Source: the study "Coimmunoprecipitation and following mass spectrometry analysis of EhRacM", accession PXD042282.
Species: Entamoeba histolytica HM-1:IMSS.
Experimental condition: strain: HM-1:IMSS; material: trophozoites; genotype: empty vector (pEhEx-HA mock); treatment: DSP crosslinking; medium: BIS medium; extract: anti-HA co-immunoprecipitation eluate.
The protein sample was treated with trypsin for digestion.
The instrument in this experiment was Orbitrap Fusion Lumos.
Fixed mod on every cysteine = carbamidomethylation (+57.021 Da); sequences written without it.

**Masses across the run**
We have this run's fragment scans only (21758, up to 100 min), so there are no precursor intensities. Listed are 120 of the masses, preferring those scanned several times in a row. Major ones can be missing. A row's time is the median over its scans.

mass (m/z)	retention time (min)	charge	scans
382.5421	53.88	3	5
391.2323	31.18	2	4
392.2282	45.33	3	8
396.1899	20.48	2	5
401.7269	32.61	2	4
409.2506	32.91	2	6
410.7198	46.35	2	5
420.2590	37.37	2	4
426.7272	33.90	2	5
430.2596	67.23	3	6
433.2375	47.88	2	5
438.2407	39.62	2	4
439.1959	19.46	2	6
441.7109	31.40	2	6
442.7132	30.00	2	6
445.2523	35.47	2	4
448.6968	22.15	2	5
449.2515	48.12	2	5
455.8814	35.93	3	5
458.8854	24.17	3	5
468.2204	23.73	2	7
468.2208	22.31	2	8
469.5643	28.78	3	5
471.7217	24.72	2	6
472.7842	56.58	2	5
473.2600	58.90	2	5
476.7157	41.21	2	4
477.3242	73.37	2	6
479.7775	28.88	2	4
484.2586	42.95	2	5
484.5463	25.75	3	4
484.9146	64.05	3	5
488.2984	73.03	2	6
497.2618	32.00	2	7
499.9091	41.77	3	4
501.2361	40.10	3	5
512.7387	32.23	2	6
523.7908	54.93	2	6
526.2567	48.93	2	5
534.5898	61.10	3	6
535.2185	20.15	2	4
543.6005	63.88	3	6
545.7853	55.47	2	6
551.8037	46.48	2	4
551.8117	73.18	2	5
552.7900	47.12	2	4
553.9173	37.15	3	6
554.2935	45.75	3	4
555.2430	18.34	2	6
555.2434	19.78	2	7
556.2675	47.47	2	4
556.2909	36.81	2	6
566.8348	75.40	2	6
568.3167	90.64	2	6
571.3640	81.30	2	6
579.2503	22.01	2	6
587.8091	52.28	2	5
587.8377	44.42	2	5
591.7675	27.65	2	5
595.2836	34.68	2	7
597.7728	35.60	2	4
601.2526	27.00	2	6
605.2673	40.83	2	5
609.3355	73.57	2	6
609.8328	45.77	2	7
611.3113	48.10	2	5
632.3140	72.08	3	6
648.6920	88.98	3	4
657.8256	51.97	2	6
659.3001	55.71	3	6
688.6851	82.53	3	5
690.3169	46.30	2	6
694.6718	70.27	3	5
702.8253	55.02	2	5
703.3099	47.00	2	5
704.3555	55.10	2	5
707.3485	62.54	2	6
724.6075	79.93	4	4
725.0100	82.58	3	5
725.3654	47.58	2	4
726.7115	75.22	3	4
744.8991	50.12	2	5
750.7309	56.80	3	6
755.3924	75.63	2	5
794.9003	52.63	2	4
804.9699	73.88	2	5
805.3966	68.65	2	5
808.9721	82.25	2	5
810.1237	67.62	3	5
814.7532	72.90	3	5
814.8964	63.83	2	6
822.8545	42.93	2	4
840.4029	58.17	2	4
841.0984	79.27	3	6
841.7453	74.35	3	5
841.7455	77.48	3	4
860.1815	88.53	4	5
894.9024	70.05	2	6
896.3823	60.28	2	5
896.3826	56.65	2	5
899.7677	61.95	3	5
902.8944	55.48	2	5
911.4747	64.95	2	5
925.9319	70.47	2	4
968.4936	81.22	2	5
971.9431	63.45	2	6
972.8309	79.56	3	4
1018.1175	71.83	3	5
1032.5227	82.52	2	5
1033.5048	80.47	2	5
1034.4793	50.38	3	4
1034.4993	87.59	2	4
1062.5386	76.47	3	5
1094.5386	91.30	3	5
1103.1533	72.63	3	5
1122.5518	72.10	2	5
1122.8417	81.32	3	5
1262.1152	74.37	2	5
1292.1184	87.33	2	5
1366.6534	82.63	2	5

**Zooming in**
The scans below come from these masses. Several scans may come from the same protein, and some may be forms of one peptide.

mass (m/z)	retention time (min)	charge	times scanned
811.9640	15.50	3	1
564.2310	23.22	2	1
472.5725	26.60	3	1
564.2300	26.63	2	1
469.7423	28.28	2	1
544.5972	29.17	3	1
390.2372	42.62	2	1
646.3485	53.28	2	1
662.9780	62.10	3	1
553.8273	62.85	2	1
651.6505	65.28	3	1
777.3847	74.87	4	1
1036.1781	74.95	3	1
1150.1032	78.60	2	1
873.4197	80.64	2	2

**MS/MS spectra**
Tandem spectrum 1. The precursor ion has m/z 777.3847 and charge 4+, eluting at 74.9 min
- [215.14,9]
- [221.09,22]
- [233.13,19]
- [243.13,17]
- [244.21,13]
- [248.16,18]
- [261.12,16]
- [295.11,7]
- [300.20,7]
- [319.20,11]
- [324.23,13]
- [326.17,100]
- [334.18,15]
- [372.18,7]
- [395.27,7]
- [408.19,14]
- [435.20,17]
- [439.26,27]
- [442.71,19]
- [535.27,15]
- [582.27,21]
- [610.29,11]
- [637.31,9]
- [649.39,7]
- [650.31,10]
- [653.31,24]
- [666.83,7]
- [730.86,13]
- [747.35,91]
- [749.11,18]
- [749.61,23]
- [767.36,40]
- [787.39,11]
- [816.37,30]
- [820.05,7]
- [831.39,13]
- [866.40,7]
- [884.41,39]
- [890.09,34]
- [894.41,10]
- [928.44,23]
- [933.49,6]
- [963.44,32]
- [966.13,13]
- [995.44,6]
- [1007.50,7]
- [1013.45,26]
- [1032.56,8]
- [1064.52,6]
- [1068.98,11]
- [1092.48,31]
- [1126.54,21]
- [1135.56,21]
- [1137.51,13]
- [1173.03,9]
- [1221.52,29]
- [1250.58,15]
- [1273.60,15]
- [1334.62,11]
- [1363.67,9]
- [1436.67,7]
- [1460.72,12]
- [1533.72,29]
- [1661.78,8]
Leading candidate: IPLDPIIAHSCDIGAPYFLEHPDSEATK 99%
Source protein: Cytosolic Fe-S cluster assembly factor NUBP1 homolog (EHI_047750, C4M7W7)
Fragment assignments: 215.14 = internal LE-CO, 233.13 = internal PY-CO, 243.13 = internal LE, 248.16 = y2, 261.12 = internal PY, 319.20 = y3, 324.23 = b3, 326.17 = internal PLD, 395.27 = internal PIIA, 408.19 = internal PYF, 439.26 = b4, 442.71 = y8++, 535.27 = y5, 637.31 = y11++, 649.39 = b6, 666.83 = b12++, 747.35 = y7, 749.11 = y27++++, 767.36 = y13++, 820.05 = y22+++, 831.39 = y15++, 866.40 = y8-H2O, 884.41 = y8, 890.09 = y24+++, 928.44 = y25+++, 966.13 = y26+++, 995.44 = y9-H2O, 1013.45 = y9, 1068.98 = y19++, 1126.54 = y10, 1137.51 = y20++, 1173.03 = y21++, 1273.60 = y11, 1436.67 = y12, 1533.72 = y13, 1661.78 = y15
Probably mixed in: GYLEEFYAFCQK, charge 2, m/z 777.85; its peaks: 221.09 = b2, 334.18 = b3, 435.20 = y3, 582.27 = y4, 653.31 = y5, 816.37 = y6, 963.44 = y7, 1092.48 = y8, 1221.52 = y9, 1334.62 = y10

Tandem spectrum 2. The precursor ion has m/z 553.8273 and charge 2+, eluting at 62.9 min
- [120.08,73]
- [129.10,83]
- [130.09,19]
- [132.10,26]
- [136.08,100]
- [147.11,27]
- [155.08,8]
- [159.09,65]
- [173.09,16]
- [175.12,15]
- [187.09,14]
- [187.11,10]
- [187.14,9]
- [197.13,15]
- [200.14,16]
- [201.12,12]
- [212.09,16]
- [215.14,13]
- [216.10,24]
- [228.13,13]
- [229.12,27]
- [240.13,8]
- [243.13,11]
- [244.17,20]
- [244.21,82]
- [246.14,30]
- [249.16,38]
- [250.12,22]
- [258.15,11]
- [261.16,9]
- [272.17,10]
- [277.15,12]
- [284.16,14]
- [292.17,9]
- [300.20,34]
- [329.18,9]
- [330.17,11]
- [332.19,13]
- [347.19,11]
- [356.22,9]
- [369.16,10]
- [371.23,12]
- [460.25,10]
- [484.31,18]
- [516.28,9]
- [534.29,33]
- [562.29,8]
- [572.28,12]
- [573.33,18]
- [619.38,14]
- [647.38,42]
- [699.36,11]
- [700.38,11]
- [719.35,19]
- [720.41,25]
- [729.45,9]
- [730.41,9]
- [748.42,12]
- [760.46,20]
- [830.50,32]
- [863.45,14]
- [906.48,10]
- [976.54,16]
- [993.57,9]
Leading candidate: IYKEIITNL 99%
Source protein: Cytosolic Fe-S cluster assembly factor NUBP1 homolog (EHI_047750, C4M7W7)
Fragment assignments: 132.10 = y1, 136.08 = immonium Y, 228.13 = y2-H2O, 229.12 = y2-NH3, 246.14 = y2, 249.16 = a2, 277.15 = b2, 329.18 = y3-H2O, 330.17 = y3-NH3, 347.19 = y3, 356.22 = internal EII, 371.23 = internal KEI, 484.31 = internal KEII, 516.28 = b4-H2O, 534.29 = b4, 619.38 = a5, 647.38 = b5, 760.46 = b6, 830.50 = y7, 976.54 = y8-NH3, 993.57 = y8

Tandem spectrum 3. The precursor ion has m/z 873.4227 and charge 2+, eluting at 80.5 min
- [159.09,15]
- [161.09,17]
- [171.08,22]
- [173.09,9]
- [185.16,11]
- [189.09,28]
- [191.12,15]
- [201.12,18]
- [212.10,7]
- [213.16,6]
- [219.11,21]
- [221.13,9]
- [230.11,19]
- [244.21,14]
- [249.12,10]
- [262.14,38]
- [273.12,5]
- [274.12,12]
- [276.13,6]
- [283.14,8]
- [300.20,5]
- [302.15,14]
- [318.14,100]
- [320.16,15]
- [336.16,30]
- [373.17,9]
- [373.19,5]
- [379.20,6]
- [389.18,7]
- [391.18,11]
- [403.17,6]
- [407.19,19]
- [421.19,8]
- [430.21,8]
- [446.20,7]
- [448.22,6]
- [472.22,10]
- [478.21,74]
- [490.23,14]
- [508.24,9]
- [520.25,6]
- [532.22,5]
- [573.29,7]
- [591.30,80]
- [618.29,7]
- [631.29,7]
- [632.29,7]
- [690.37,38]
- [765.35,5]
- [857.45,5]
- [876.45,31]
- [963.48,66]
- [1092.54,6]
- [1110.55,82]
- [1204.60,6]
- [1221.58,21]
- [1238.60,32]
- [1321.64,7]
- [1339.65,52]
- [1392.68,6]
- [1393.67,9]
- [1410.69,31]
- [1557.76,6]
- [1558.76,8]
Leading candidate: STFATQFSWVLSEDK 99%
Source protein: Cytosolic Fe-S cluster assembly factor NUBP1 homolog (EHI_047750, C4M7W7)
Fragment assignments: 159.09 = immonium W, 161.09 = a2, 171.08 = b2-H2O, 173.09 = internal AT, 185.16 = internal VL-CO, 189.09 = b2, 191.12 = internal FA-CO, 201.12 = internal LS, 212.10 = internal TQ-H2O, 213.16 = internal VL, 219.11 = internal FA, 221.13 = internal TF-CO, 230.11 = internal TQ, 249.12 = internal TF, 262.14 = y2, 274.12 = internal SW, 276.13 = internal QF, 302.15 = internal TFA-H2O, 318.14 = b3-H2O, 320.16 = internal TFA, 336.16 = b3, 373.17 = y3-H2O, 373.19 = internal SWV, 379.20 = a4, 389.18 = b4-H2O, 391.18 = y3, 407.19 = b4, 421.19 = internal FSW, 430.21 = y7-NH3++, 448.22 = internal FATQ, 478.21 = y4, 490.23 = b5-H2O, 508.24 = b5, 520.25 = internal FSWV, 573.29 = y5-H2O, 591.30 = y5, 618.29 = b6-H2O, 690.37 = y6, 765.35 = b7-H2O, 876.45 = y7, 963.48 = y8, 1092.54 = y9-H2O, 1110.55 = y9, 1221.58 = y10-NH3, 1238.60 = y10, 1321.64 = y11-H2O, 1339.65 = y11, 1392.68 = y12-H2O, 1393.67 = y12-NH3, 1410.69 = y12, 1557.76 = y13, 1558.76 = y13 13C

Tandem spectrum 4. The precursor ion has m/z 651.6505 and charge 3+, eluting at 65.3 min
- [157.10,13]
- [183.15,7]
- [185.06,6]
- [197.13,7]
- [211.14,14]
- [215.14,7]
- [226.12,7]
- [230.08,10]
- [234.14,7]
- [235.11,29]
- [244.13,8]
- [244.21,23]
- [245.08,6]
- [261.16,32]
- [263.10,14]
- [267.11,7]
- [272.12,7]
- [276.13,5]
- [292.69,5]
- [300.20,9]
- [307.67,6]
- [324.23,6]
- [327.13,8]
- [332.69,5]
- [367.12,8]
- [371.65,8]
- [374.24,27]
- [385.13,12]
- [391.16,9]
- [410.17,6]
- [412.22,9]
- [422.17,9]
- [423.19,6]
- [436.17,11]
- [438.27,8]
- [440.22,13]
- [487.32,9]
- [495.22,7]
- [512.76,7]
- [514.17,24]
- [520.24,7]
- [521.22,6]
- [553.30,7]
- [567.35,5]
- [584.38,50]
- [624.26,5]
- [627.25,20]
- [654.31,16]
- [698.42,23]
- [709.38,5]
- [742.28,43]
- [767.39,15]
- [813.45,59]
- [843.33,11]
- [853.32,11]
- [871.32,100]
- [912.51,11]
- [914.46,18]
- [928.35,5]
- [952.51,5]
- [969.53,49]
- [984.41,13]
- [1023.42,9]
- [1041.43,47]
Leading candidate: CSHELDELGVDNPLLNK 99%
Source protein: Endoplasmic reticulum transmembrane protein (EHI_195140, C4M417)
Fragment assignments: 157.10 = internal GV, 183.15 = internal PL-CO, 211.14 = internal PL, 230.08 = internal DN, 244.13 = y2-NH3, 245.08 = internal DE, 261.16 = y2, 267.11 = internal HE, 272.12 = internal GVD, 292.69 = y5++, 324.23 = internal PLL, 327.13 = internal DNP, 367.12 = b3-H2O, 371.65 = b6++, 374.24 = y3, 385.13 = b3, 436.17 = b7++, 438.27 = internal NPLL, 440.22 = internal DNPL, 487.32 = y4, 495.22 = internal HELD, 514.17 = b4, 521.22 = b9++, 567.35 = y5-NH3, 584.38 = y5, 627.25 = b5, 698.42 = y6, 742.28 = b6, 813.45 = y7, 843.33 = a7, 853.32 = b7-H2O, 871.32 = b7, 912.51 = y8, 952.51 = y9-NH3, 969.53 = y9, 984.41 = b8, 1023.42 = b9-H2O, 1041.43 = b9

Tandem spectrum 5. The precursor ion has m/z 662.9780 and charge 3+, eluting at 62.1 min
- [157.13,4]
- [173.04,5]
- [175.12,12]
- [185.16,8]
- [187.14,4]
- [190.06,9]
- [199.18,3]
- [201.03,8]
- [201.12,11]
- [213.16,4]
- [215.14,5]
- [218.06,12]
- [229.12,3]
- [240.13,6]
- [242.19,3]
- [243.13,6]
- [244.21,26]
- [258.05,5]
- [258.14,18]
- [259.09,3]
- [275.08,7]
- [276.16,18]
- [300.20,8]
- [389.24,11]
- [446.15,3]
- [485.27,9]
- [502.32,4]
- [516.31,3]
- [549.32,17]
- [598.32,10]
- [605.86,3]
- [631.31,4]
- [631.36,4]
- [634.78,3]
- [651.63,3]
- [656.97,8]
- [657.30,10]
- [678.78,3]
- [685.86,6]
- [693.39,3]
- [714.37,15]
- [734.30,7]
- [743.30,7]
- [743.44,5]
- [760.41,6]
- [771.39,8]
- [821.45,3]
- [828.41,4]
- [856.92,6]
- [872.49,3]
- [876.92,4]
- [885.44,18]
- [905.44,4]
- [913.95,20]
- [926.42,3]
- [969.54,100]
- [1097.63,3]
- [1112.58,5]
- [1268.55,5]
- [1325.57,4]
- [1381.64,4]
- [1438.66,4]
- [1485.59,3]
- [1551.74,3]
Leading candidate: CGGGNNGPDRELEEIIEK 99%
Source protein: Cytosolic Fe-S cluster assembly factor NUBP1 homolog (EHI_047750, C4M7W7)
Fragment assignments: 190.06 = a2, 215.14 = internal EL-CO, 218.06 = b2, 243.13 = internal EL, 258.14 = y2-H2O, 259.09 = internal EE, 275.08 = b3, 276.16 = y2, 389.24 = y3, 446.15 = b5, 502.32 = y4, 631.36 = y5, 656.97 = precursor-H2O+++, 657.30 = precursor-NH3+++, 678.78 = b13++, 685.86 = y11++, 714.37 = y12++, 734.30 = b14-H2O++, 743.30 = b14++, 760.41 = y6, 771.39 = y13++, 828.41 = y14++, 856.92 = y15++, 876.92 = y16-NH3++, 885.44 = y16++, 905.44 = y17-NH3++, 913.95 = y17++, 1485.59 = b14

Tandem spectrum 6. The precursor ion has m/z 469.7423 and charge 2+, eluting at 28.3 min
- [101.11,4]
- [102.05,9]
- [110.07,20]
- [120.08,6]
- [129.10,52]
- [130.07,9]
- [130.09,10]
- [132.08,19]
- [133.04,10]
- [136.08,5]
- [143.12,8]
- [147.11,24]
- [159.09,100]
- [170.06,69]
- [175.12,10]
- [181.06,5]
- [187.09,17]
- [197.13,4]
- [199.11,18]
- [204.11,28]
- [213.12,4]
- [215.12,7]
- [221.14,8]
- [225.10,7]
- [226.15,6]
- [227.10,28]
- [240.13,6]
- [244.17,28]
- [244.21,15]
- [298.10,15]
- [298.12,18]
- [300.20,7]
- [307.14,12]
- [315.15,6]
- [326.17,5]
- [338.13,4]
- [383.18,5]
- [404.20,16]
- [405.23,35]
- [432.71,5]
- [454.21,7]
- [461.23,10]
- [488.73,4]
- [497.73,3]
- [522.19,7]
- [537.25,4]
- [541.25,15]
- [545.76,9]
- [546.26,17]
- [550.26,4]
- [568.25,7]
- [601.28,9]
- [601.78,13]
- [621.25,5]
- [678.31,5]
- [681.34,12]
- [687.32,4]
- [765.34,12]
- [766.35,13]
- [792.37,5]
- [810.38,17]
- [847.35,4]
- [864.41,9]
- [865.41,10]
Leading candidate: KEINFCK 90%
Source protein: Cytosolic Fe-S cluster assembly factor NUBP1 homolog (EHI_047750, C4M7W7)
Fragment assignments: 101.11 = a1, 102.05 = immonium E, 120.08 = immonium F, 129.10 = y1-H2O, 130.09 = y1-NH3, 133.04 = immonium C(cam), 147.11 = y1, 240.13 = b2-H2O, 307.14 = y2, 454.21 = y3, 461.23 = precursor-NH3++, 568.25 = y4, 681.34 = y5, 792.37 = b6, 810.38 = y6
Probably mixed in: WQPEVSHHCPK, charge 3, m/z 468.89; its peaks: 244.17 = y2, 315.15 = b2, 404.20 = y3, 541.25 = y4, 678.31 = y5, 765.34 = y6, 864.41 = y7

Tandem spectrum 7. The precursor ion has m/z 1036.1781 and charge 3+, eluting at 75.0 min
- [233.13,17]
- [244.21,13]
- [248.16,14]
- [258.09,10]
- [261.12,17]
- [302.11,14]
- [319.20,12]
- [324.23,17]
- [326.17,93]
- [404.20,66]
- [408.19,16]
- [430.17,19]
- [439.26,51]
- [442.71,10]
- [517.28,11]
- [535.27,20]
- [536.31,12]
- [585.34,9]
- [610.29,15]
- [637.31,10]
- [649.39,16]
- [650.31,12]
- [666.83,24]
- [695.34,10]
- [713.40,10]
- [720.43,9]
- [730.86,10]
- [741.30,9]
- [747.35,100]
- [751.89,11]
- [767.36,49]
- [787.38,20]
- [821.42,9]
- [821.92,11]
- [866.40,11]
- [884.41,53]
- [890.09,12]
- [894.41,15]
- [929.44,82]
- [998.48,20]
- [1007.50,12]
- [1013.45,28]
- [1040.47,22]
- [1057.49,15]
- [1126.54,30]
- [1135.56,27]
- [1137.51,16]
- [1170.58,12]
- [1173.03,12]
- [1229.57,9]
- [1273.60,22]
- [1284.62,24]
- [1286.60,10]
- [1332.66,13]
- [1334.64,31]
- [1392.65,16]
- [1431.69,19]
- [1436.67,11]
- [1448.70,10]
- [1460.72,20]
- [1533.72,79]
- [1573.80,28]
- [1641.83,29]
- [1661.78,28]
The same neutral mass as scan 1, at another charge and at about the same time. The peaks in common include that scan's y11, y11++, y12, y13, y13++, y15, y20++ and y21++.
Leading candidate: IPLDPIIAHSCDIGAPYFLEHPDSEATK 99%
Source protein: Cytosolic Fe-S cluster assembly factor NUBP1 homolog (EHI_047750, C4M7W7)
Fragment assignments: 233.13 = internal PY-CO, 248.16 = y2, 261.12 = internal PY, 319.20 = y3, 324.23 = b3, 326.17 = internal PLD, 408.19 = internal PYF, 439.26 = b4, 442.71 = y8++, 535.27 = y5, 536.31 = b5, 637.31 = y11++, 649.39 = b6, 666.83 = b12++, 747.35 = y7, 751.89 = b14++, 767.36 = y13++, 787.38 = internal PYFLEH, 866.40 = y8-H2O, 884.41 = y8, 998.48 = y27+++, 1013.45 = y9, 1126.54 = y10, 1137.51 = y20++, 1173.03 = y21++, 1229.57 = y22++, 1273.60 = y11, 1332.66 = b12, 1334.64 = y24++, 1436.67 = y12, 1448.70 = y26++, 1533.72 = y13, 1573.80 = b15, 1661.78 = y15

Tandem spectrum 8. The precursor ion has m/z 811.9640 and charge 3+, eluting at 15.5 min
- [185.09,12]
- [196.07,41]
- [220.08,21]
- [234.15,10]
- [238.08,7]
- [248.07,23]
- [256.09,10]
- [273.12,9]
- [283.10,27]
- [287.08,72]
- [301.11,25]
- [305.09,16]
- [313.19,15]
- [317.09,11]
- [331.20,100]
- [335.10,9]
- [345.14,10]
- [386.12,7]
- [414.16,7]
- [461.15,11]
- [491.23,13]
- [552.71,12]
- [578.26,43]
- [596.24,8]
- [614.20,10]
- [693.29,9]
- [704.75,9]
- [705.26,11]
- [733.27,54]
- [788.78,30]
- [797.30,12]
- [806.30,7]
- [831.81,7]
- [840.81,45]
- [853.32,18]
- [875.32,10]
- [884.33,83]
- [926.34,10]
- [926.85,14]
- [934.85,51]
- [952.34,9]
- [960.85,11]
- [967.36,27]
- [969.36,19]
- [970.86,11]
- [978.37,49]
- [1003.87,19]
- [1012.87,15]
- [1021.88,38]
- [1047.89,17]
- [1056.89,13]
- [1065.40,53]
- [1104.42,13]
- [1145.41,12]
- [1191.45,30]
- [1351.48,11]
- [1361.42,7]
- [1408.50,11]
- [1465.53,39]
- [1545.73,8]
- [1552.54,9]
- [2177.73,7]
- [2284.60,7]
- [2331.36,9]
Leading candidate: GSCSSSTSSQGGCSHNCDSCPSK 99%
Source protein: Cytosolic Fe-S cluster assembly factor NUBP1 homolog (EHI_047750, C4M7W7)
Fragment assignments: 185.09 = internal PS, 220.08 = internal SC-CO, 234.15 = y2, 248.07 = internal SC, 273.12 = internal SQG, 287.08 = b3-H2O, 305.09 = b3, 313.19 = y3-H2O, 317.09 = internal SCS-H2O, 331.20 = y3, 335.10 = internal SCS, 461.15 = b5-H2O, 491.23 = y4, 552.71 = y9++, 578.26 = y5, 596.24 = y10++, 693.29 = y6, 704.75 = y12++, 705.26 = y12++ 13C, 733.27 = y13++, 788.78 = y14-NH3++, 797.30 = y14++, 806.30 = precursor-NH3+++, 831.81 = y15-H2O++, 840.81 = y15++, 853.32 = y7, 875.32 = y16-H2O++, 884.33 = y16++, 926.34 = y17-NH3++, 934.85 = y17++, 952.34 = b10-NH3, 967.36 = y8, 969.36 = b10, 978.37 = y18++, 1012.87 = y19-H2O++, 1021.88 = y19++, 1056.89 = y20-NH3++, 1065.40 = y20++, 1104.42 = y9, 1145.41 = y21++, 1191.45 = y10, 1351.48 = y11, 1408.50 = y12, 1465.53 = y13

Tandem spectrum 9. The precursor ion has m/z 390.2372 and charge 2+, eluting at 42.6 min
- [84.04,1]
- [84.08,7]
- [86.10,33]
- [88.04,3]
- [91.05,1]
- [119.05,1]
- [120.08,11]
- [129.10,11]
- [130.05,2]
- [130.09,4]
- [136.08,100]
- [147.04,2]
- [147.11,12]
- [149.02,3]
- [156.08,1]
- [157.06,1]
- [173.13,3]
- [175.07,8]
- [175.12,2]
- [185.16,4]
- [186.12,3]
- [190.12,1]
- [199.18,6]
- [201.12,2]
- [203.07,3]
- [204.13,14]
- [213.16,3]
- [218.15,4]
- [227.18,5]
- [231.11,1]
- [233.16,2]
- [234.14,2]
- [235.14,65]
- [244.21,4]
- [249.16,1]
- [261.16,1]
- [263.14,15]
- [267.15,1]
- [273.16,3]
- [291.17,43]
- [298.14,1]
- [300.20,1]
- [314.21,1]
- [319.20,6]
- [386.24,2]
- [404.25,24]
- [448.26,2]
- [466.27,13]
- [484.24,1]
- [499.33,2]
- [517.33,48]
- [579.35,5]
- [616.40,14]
Leading candidate: YVILSGK 99%
Source protein: Cytosolic Fe-S cluster assembly factor NUBP1 homolog (EHI_047750, C4M7W7)
Fragment assignments: 84.08 = immonium K-NH3, 86.10 = immonium L/I, 129.10 = y1-H2O, 130.09 = y1-NH3, 136.08 = immonium Y, 147.11 = y1, 173.13 = internal LS-CO, 185.16 = internal VI-CO, 186.12 = y2-H2O, 199.18 = internal IL-CO, 201.12 = internal LS, 204.13 = y2, 213.16 = internal VI, 227.18 = internal IL, 235.14 = a2, 263.14 = b2, 273.16 = y3-H2O, 291.17 = y3, 314.21 = internal ILS, 386.24 = y4-H2O, 404.25 = y4, 499.33 = y5-H2O, 517.33 = y5, 616.40 = y6

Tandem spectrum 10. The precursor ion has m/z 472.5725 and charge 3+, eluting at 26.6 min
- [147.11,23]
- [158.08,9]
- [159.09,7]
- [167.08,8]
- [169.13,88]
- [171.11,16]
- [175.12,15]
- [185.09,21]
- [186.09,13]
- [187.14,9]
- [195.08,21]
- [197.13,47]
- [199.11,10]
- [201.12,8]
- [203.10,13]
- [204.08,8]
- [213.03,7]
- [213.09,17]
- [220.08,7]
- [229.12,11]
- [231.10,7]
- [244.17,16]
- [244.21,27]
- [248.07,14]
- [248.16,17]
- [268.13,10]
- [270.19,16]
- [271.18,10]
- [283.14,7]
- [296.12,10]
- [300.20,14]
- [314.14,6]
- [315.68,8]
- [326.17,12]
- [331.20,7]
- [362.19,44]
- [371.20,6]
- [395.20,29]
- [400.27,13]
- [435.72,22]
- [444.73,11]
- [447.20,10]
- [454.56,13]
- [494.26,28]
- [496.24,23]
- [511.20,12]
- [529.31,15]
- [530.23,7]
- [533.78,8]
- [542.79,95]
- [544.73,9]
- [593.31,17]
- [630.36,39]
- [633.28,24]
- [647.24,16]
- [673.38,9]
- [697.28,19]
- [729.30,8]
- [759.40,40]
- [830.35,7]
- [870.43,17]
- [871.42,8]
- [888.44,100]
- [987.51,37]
Leading candidate: ETTPVEETERPK 99%
Source protein: Endoplasmic reticulum transmembrane protein (EHI_195140, C4M417)
Fragment assignments: 147.11 = y1, 169.13 = internal PV-CO, 171.11 = internal TP-CO, 197.13 = internal PV, 199.11 = internal TP, 201.12 = internal VE-CO, 203.10 = a2, 213.09 = b2-H2O, 229.12 = internal VE, 231.10 = b2, 244.17 = y2, 314.14 = b3-H2O, 315.68 = y5++, 326.17 = internal PVE, 362.19 = y9+++, 371.20 = y6-H2O++, 400.27 = y3, 435.72 = y7-H2O++, 444.73 = y7++, 494.26 = y8++, 529.31 = y4, 533.78 = y9-H2O++, 542.79 = y9++, 593.31 = y10++, 630.36 = y5, 759.40 = y6, 870.43 = y7-H2O, 888.44 = y7, 987.51 = y8

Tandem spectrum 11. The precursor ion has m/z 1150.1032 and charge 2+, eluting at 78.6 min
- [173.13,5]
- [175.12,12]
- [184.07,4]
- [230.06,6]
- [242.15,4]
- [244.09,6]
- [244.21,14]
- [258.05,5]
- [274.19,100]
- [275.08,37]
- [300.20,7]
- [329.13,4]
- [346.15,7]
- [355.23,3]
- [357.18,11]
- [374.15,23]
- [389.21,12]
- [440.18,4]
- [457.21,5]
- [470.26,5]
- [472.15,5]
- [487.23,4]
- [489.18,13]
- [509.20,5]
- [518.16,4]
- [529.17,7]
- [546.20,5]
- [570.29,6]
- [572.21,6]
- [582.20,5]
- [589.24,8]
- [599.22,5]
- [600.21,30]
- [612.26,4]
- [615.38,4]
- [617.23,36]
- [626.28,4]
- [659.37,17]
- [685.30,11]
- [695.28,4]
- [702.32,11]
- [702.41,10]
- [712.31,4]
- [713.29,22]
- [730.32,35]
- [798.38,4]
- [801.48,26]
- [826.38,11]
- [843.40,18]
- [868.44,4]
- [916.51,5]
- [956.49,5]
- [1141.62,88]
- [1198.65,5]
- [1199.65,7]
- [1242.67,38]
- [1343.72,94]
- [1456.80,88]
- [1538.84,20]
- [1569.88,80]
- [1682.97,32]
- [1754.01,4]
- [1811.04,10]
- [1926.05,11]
Leading candidate: CNVDGAIIITTPQDVSLIDVR 99%
Source protein: Cytosolic Fe-S cluster assembly factor NUBP1 homolog (EHI_047750, C4M7W7)
Fragment assignments: 175.12 = y1, 242.15 = internal GAI, 244.09 = internal QD, 258.05 = b2-NH3, 274.19 = y2, 275.08 = b2, 346.15 = a3, 355.23 = internal GAII, 357.18 = internal DGAI, 374.15 = b3, 389.21 = y3, 472.15 = b4-NH3, 489.18 = b4, 529.17 = b5-NH3, 546.20 = b5, 589.24 = a6, 599.22 = b6-H2O, 600.21 = b6-NH3, 615.38 = y5, 617.23 = b6, 702.32 = a7, 702.41 = y6, 712.31 = b7-H2O, 713.29 = b7-NH3, 730.32 = b7, 801.48 = y7, 826.38 = b8-NH3, 843.40 = b8, 916.51 = y8, 956.49 = b9, 1141.62 = y10, 1242.67 = y11, 1343.72 = y12, 1456.80 = y13, 1569.88 = y14, 1682.97 = y15, 1754.01 = y16, 1811.04 = y17, 1926.05 = y18

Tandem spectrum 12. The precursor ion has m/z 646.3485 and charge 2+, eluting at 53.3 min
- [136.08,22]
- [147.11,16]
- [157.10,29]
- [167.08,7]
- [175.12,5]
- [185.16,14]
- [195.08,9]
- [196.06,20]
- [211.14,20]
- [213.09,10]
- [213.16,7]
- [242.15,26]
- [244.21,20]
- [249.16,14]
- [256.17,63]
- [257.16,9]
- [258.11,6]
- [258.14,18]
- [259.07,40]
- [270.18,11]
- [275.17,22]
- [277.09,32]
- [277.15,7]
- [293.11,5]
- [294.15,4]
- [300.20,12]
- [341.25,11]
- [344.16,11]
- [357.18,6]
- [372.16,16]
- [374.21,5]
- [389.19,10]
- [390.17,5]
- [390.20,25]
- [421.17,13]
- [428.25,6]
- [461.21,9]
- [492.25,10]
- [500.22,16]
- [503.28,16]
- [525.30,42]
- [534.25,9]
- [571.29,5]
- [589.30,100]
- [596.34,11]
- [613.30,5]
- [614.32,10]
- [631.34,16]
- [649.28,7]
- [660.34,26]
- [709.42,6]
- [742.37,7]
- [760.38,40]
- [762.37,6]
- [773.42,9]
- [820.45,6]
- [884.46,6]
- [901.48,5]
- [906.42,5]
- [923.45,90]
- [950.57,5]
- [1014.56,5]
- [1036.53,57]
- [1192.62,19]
Leading candidate: VGVLYEQIDQK 99%
Source protein: Endoplasmic reticulum transmembrane protein (EHI_195140, C4M417)
Fragment assignments: 136.08 = immonium Y, 147.11 = y1, 157.10 = b2, 185.16 = internal VL-CO, 213.16 = internal VL, 242.15 = internal QI, 249.16 = internal LY-CO, 256.17 = b3, 257.16 = y2-H2O, 258.11 = internal EQ, 258.14 = y2-NH3, 270.18 = internal GVL, 275.17 = y2, 277.15 = internal LY, 293.11 = internal YE, 357.18 = internal QID, 390.20 = y3, 421.17 = internal YEQ, 503.28 = y4, 534.25 = internal LYEQ, 614.32 = y5-NH3, 631.34 = y5, 742.37 = y6-H2O, 760.38 = y6, 906.42 = y7-NH3, 923.45 = y7, 1036.53 = y8, 1192.62 = y10
Probably mixed in: EM[+15.9949]IQLAPPTM[+15.9949]K, charge 2, m/z 645.83; its peaks: 277.09 = b2, 294.15 = y2, 390.17 = b3, 492.25 = y4, 589.30 = y5, 660.34 = y6, 773.42 = y7, 901.48 = y8, 1014.56 = y9

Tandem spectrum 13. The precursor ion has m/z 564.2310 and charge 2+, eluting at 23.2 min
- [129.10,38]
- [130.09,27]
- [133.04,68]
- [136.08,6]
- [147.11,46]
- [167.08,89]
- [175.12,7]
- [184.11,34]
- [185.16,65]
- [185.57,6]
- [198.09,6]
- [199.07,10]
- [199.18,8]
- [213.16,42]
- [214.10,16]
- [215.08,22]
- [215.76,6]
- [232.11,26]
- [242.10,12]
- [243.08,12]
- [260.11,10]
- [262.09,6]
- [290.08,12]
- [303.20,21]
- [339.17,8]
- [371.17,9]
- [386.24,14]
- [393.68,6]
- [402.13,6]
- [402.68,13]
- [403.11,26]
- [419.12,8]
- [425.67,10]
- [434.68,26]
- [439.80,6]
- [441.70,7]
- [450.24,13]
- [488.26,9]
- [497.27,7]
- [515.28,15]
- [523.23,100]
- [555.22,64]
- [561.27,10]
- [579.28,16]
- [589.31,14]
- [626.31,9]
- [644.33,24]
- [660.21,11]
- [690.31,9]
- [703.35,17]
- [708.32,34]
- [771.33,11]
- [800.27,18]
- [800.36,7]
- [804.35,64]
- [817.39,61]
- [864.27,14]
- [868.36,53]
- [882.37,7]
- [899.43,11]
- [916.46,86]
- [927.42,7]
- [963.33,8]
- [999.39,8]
Leading candidate: QMCEEM[+15.9949]GVK 99%
Source protein: Cytosolic Fe-S cluster assembly factor NUBP1 homolog (EHI_047750, C4M7W7)
Fragment assignments: 129.10 = y1-H2O, 130.09 = y1-NH3, 133.04 = immonium C(cam), 147.11 = y1, 232.11 = a2, 242.10 = b2-H2O, 243.08 = b2-NH3, 260.11 = b2, 303.20 = y3, 386.24 = y4-CH4SO, 402.13 = b3-H2O, 402.68 = y7-CH4SO++, 403.11 = b3-NH3, 419.12 = internal CEE, 425.67 = y7-H2O++, 434.68 = y7++, 450.24 = y4, 515.28 = y5-CH4SO, 555.22 = precursor-H2O++, 561.27 = y5-H2O, 579.28 = y5, 644.33 = y6-CH4SO, 660.21 = b5-H2O, 690.31 = y6-H2O, 708.32 = y6, 804.35 = y7-CH4SO, 864.27 = b7-H2O, 868.36 = y7, 999.39 = y8
Probably mixed in: VIVNNTQQGR, charge 2, m/z 564.81; its peaks: 175.12 = y1, 213.16 = b2, 488.26 = y4, 589.31 = y5, 703.35 = y6, 817.39 = y7, 916.46 = y8

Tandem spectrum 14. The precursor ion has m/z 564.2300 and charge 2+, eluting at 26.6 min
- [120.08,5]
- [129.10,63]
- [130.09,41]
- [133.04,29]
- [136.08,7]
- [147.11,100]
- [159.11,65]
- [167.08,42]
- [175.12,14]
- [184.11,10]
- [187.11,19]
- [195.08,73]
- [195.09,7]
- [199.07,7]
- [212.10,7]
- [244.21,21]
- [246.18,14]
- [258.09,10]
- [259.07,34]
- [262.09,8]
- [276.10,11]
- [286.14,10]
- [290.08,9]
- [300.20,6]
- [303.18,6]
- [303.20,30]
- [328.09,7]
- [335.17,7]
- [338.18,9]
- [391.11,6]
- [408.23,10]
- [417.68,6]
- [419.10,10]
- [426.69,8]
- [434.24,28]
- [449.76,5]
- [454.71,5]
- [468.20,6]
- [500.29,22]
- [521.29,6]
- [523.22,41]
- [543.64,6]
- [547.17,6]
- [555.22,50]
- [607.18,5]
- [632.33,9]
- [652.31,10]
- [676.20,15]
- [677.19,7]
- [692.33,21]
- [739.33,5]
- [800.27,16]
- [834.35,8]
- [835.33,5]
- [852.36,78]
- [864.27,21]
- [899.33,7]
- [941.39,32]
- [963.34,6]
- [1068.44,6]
Leading candidate: QM[+15.9949]CEEMGVK 99%
Source protein: Cytosolic Fe-S cluster assembly factor NUBP1 homolog (EHI_047750, C4M7W7)
Fragment assignments: 129.10 = y1-H2O, 130.09 = y1-NH3, 133.04 = immonium C(cam), 147.11 = y1, 212.10 = b2-CH4SO, 246.18 = y2, 258.09 = b2-H2O, 259.07 = b2-NH3, 262.09 = internal CE-CO, 276.10 = b2, 290.08 = internal CE, 303.20 = y3, 417.68 = y7-H2O++, 419.10 = b3-NH3, 426.69 = y7++, 434.24 = y4, 547.17 = b4-H2O, 555.22 = precursor-H2O++, 676.20 = b5-H2O, 677.19 = b5-NH3, 692.33 = y6, 834.35 = y7-H2O, 835.33 = y7-NH3, 852.36 = y7, 864.27 = b7-H2O, 963.34 = b8-H2O

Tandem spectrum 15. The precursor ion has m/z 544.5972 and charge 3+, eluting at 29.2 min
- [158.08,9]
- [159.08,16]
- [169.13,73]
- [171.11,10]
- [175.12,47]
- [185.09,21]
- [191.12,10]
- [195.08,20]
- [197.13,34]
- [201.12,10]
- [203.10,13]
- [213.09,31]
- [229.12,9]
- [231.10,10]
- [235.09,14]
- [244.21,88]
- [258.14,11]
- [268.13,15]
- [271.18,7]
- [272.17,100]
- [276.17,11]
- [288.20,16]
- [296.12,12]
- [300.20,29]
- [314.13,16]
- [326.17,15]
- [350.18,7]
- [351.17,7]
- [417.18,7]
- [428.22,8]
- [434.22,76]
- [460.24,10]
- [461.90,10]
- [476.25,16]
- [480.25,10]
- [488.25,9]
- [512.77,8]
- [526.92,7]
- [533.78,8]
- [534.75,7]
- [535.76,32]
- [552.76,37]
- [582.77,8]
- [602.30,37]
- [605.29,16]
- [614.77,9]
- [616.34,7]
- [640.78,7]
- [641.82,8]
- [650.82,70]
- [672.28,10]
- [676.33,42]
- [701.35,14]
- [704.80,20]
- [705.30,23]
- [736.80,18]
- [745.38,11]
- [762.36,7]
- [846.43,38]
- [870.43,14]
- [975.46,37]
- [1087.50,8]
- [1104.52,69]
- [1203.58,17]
Relative to scan 10, this peptide measures about 216.07 Da heavier. Shared peaks include scan 10's b2. Moved by the same mass: that scan's y2 to 460.24 (y4 here), y3 to 616.34 (y5 here), y4 to 745.38 (y6 here), y5 to 846.43 (y7 here), y7 to 1104.52 (y9 here).
Leading candidate: ETTPVEETERPKTD 99%
Source protein: Endoplasmic reticulum transmembrane protein (EHI_195140, C4M417)
Fragment assignments: 203.10 = a2, 213.09 = b2-H2O, 231.10 = b2, 235.09 = y2, 314.13 = b3-H2O, 326.17 = internal PVE, 434.22 = y11+++, 460.24 = y4, 488.25 = y8++, 552.76 = y9++, 602.30 = y10++, 616.34 = y5, 641.82 = y11-H2O++, 650.82 = y11++, 701.35 = y12++, 745.38 = y6, 846.43 = y7, 1104.52 = y9, 1203.58 = y10

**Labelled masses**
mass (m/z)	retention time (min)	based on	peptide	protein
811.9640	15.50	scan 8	GSCSSSTSSQGGCSHNCDSCPSK	Cytosolic Fe-S cluster assembly factor NUBP1 homolog (C4M7W7)
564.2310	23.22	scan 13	QMCEEM[+15.9949]GVK	Cytosolic Fe-S cluster assembly factor NUBP1 homolog (C4M7W7)
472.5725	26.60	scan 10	ETTPVEETERPK	Endoplasmic reticulum transmembrane protein (C4M417)
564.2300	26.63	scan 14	QM[+15.9949]CEEMGVK	Cytosolic Fe-S cluster assembly factor NUBP1 homolog (C4M7W7)
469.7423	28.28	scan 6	KEINFCK	Cytosolic Fe-S cluster assembly factor NUBP1 homolog (C4M7W7)
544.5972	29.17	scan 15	ETTPVEETERPKTD	Endoplasmic reticulum transmembrane protein (C4M417)
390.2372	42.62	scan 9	YVILSGK	Cytosolic Fe-S cluster assembly factor NUBP1 homolog (C4M7W7)
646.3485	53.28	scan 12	VGVLYEQIDQK	Endoplasmic reticulum transmembrane protein (C4M417)
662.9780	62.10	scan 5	CGGGNNGPDRELEEIIEK	Cytosolic Fe-S cluster assembly factor NUBP1 homolog (C4M7W7)
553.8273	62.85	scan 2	IYKEIITNL	Cytosolic Fe-S cluster assembly factor NUBP1 homolog (C4M7W7)
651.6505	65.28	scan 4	CSHELDELGVDNPLLNK	Endoplasmic reticulum transmembrane protein (C4M417)
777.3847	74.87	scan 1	IPLDPIIAHSCDIGAPYFLEHPDSEATK	Cytosolic Fe-S cluster assembly factor NUBP1 homolog (C4M7W7)
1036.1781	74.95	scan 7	IPLDPIIAHSCDIGAPYFLEHPDSEATK	Cytosolic Fe-S cluster assembly factor NUBP1 homolog (C4M7W7)
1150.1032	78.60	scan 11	CNVDGAIIITTPQDVSLIDVR	Cytosolic Fe-S cluster assembly factor NUBP1 homolog (C4M7W7)
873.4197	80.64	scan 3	STFATQFSWVLSEDK	Cytosolic Fe-S cluster assembly factor NUBP1 homolog (C4M7W7)

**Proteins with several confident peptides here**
- Scans 1, 2, 3, 5, 6, 7, 8, 9, 11, 13 and 14: 9 peptides of Cytosolic Fe-S cluster assembly factor NUBP1 homolog (EHI_047750, C4M7W7). These scans cover residues 36-58, 61-78, 86-92, 98-112, 216-243, 280-288, 293-320 and 325-333 of its 333 residues.
- Scans 4, 10, 12 and 15: 4 peptides of Endoplasmic reticulum transmembrane protein (EHI_195140, C4M417). These scans cover residues 70-86, 116-126 and 139-152 of its 152 residues.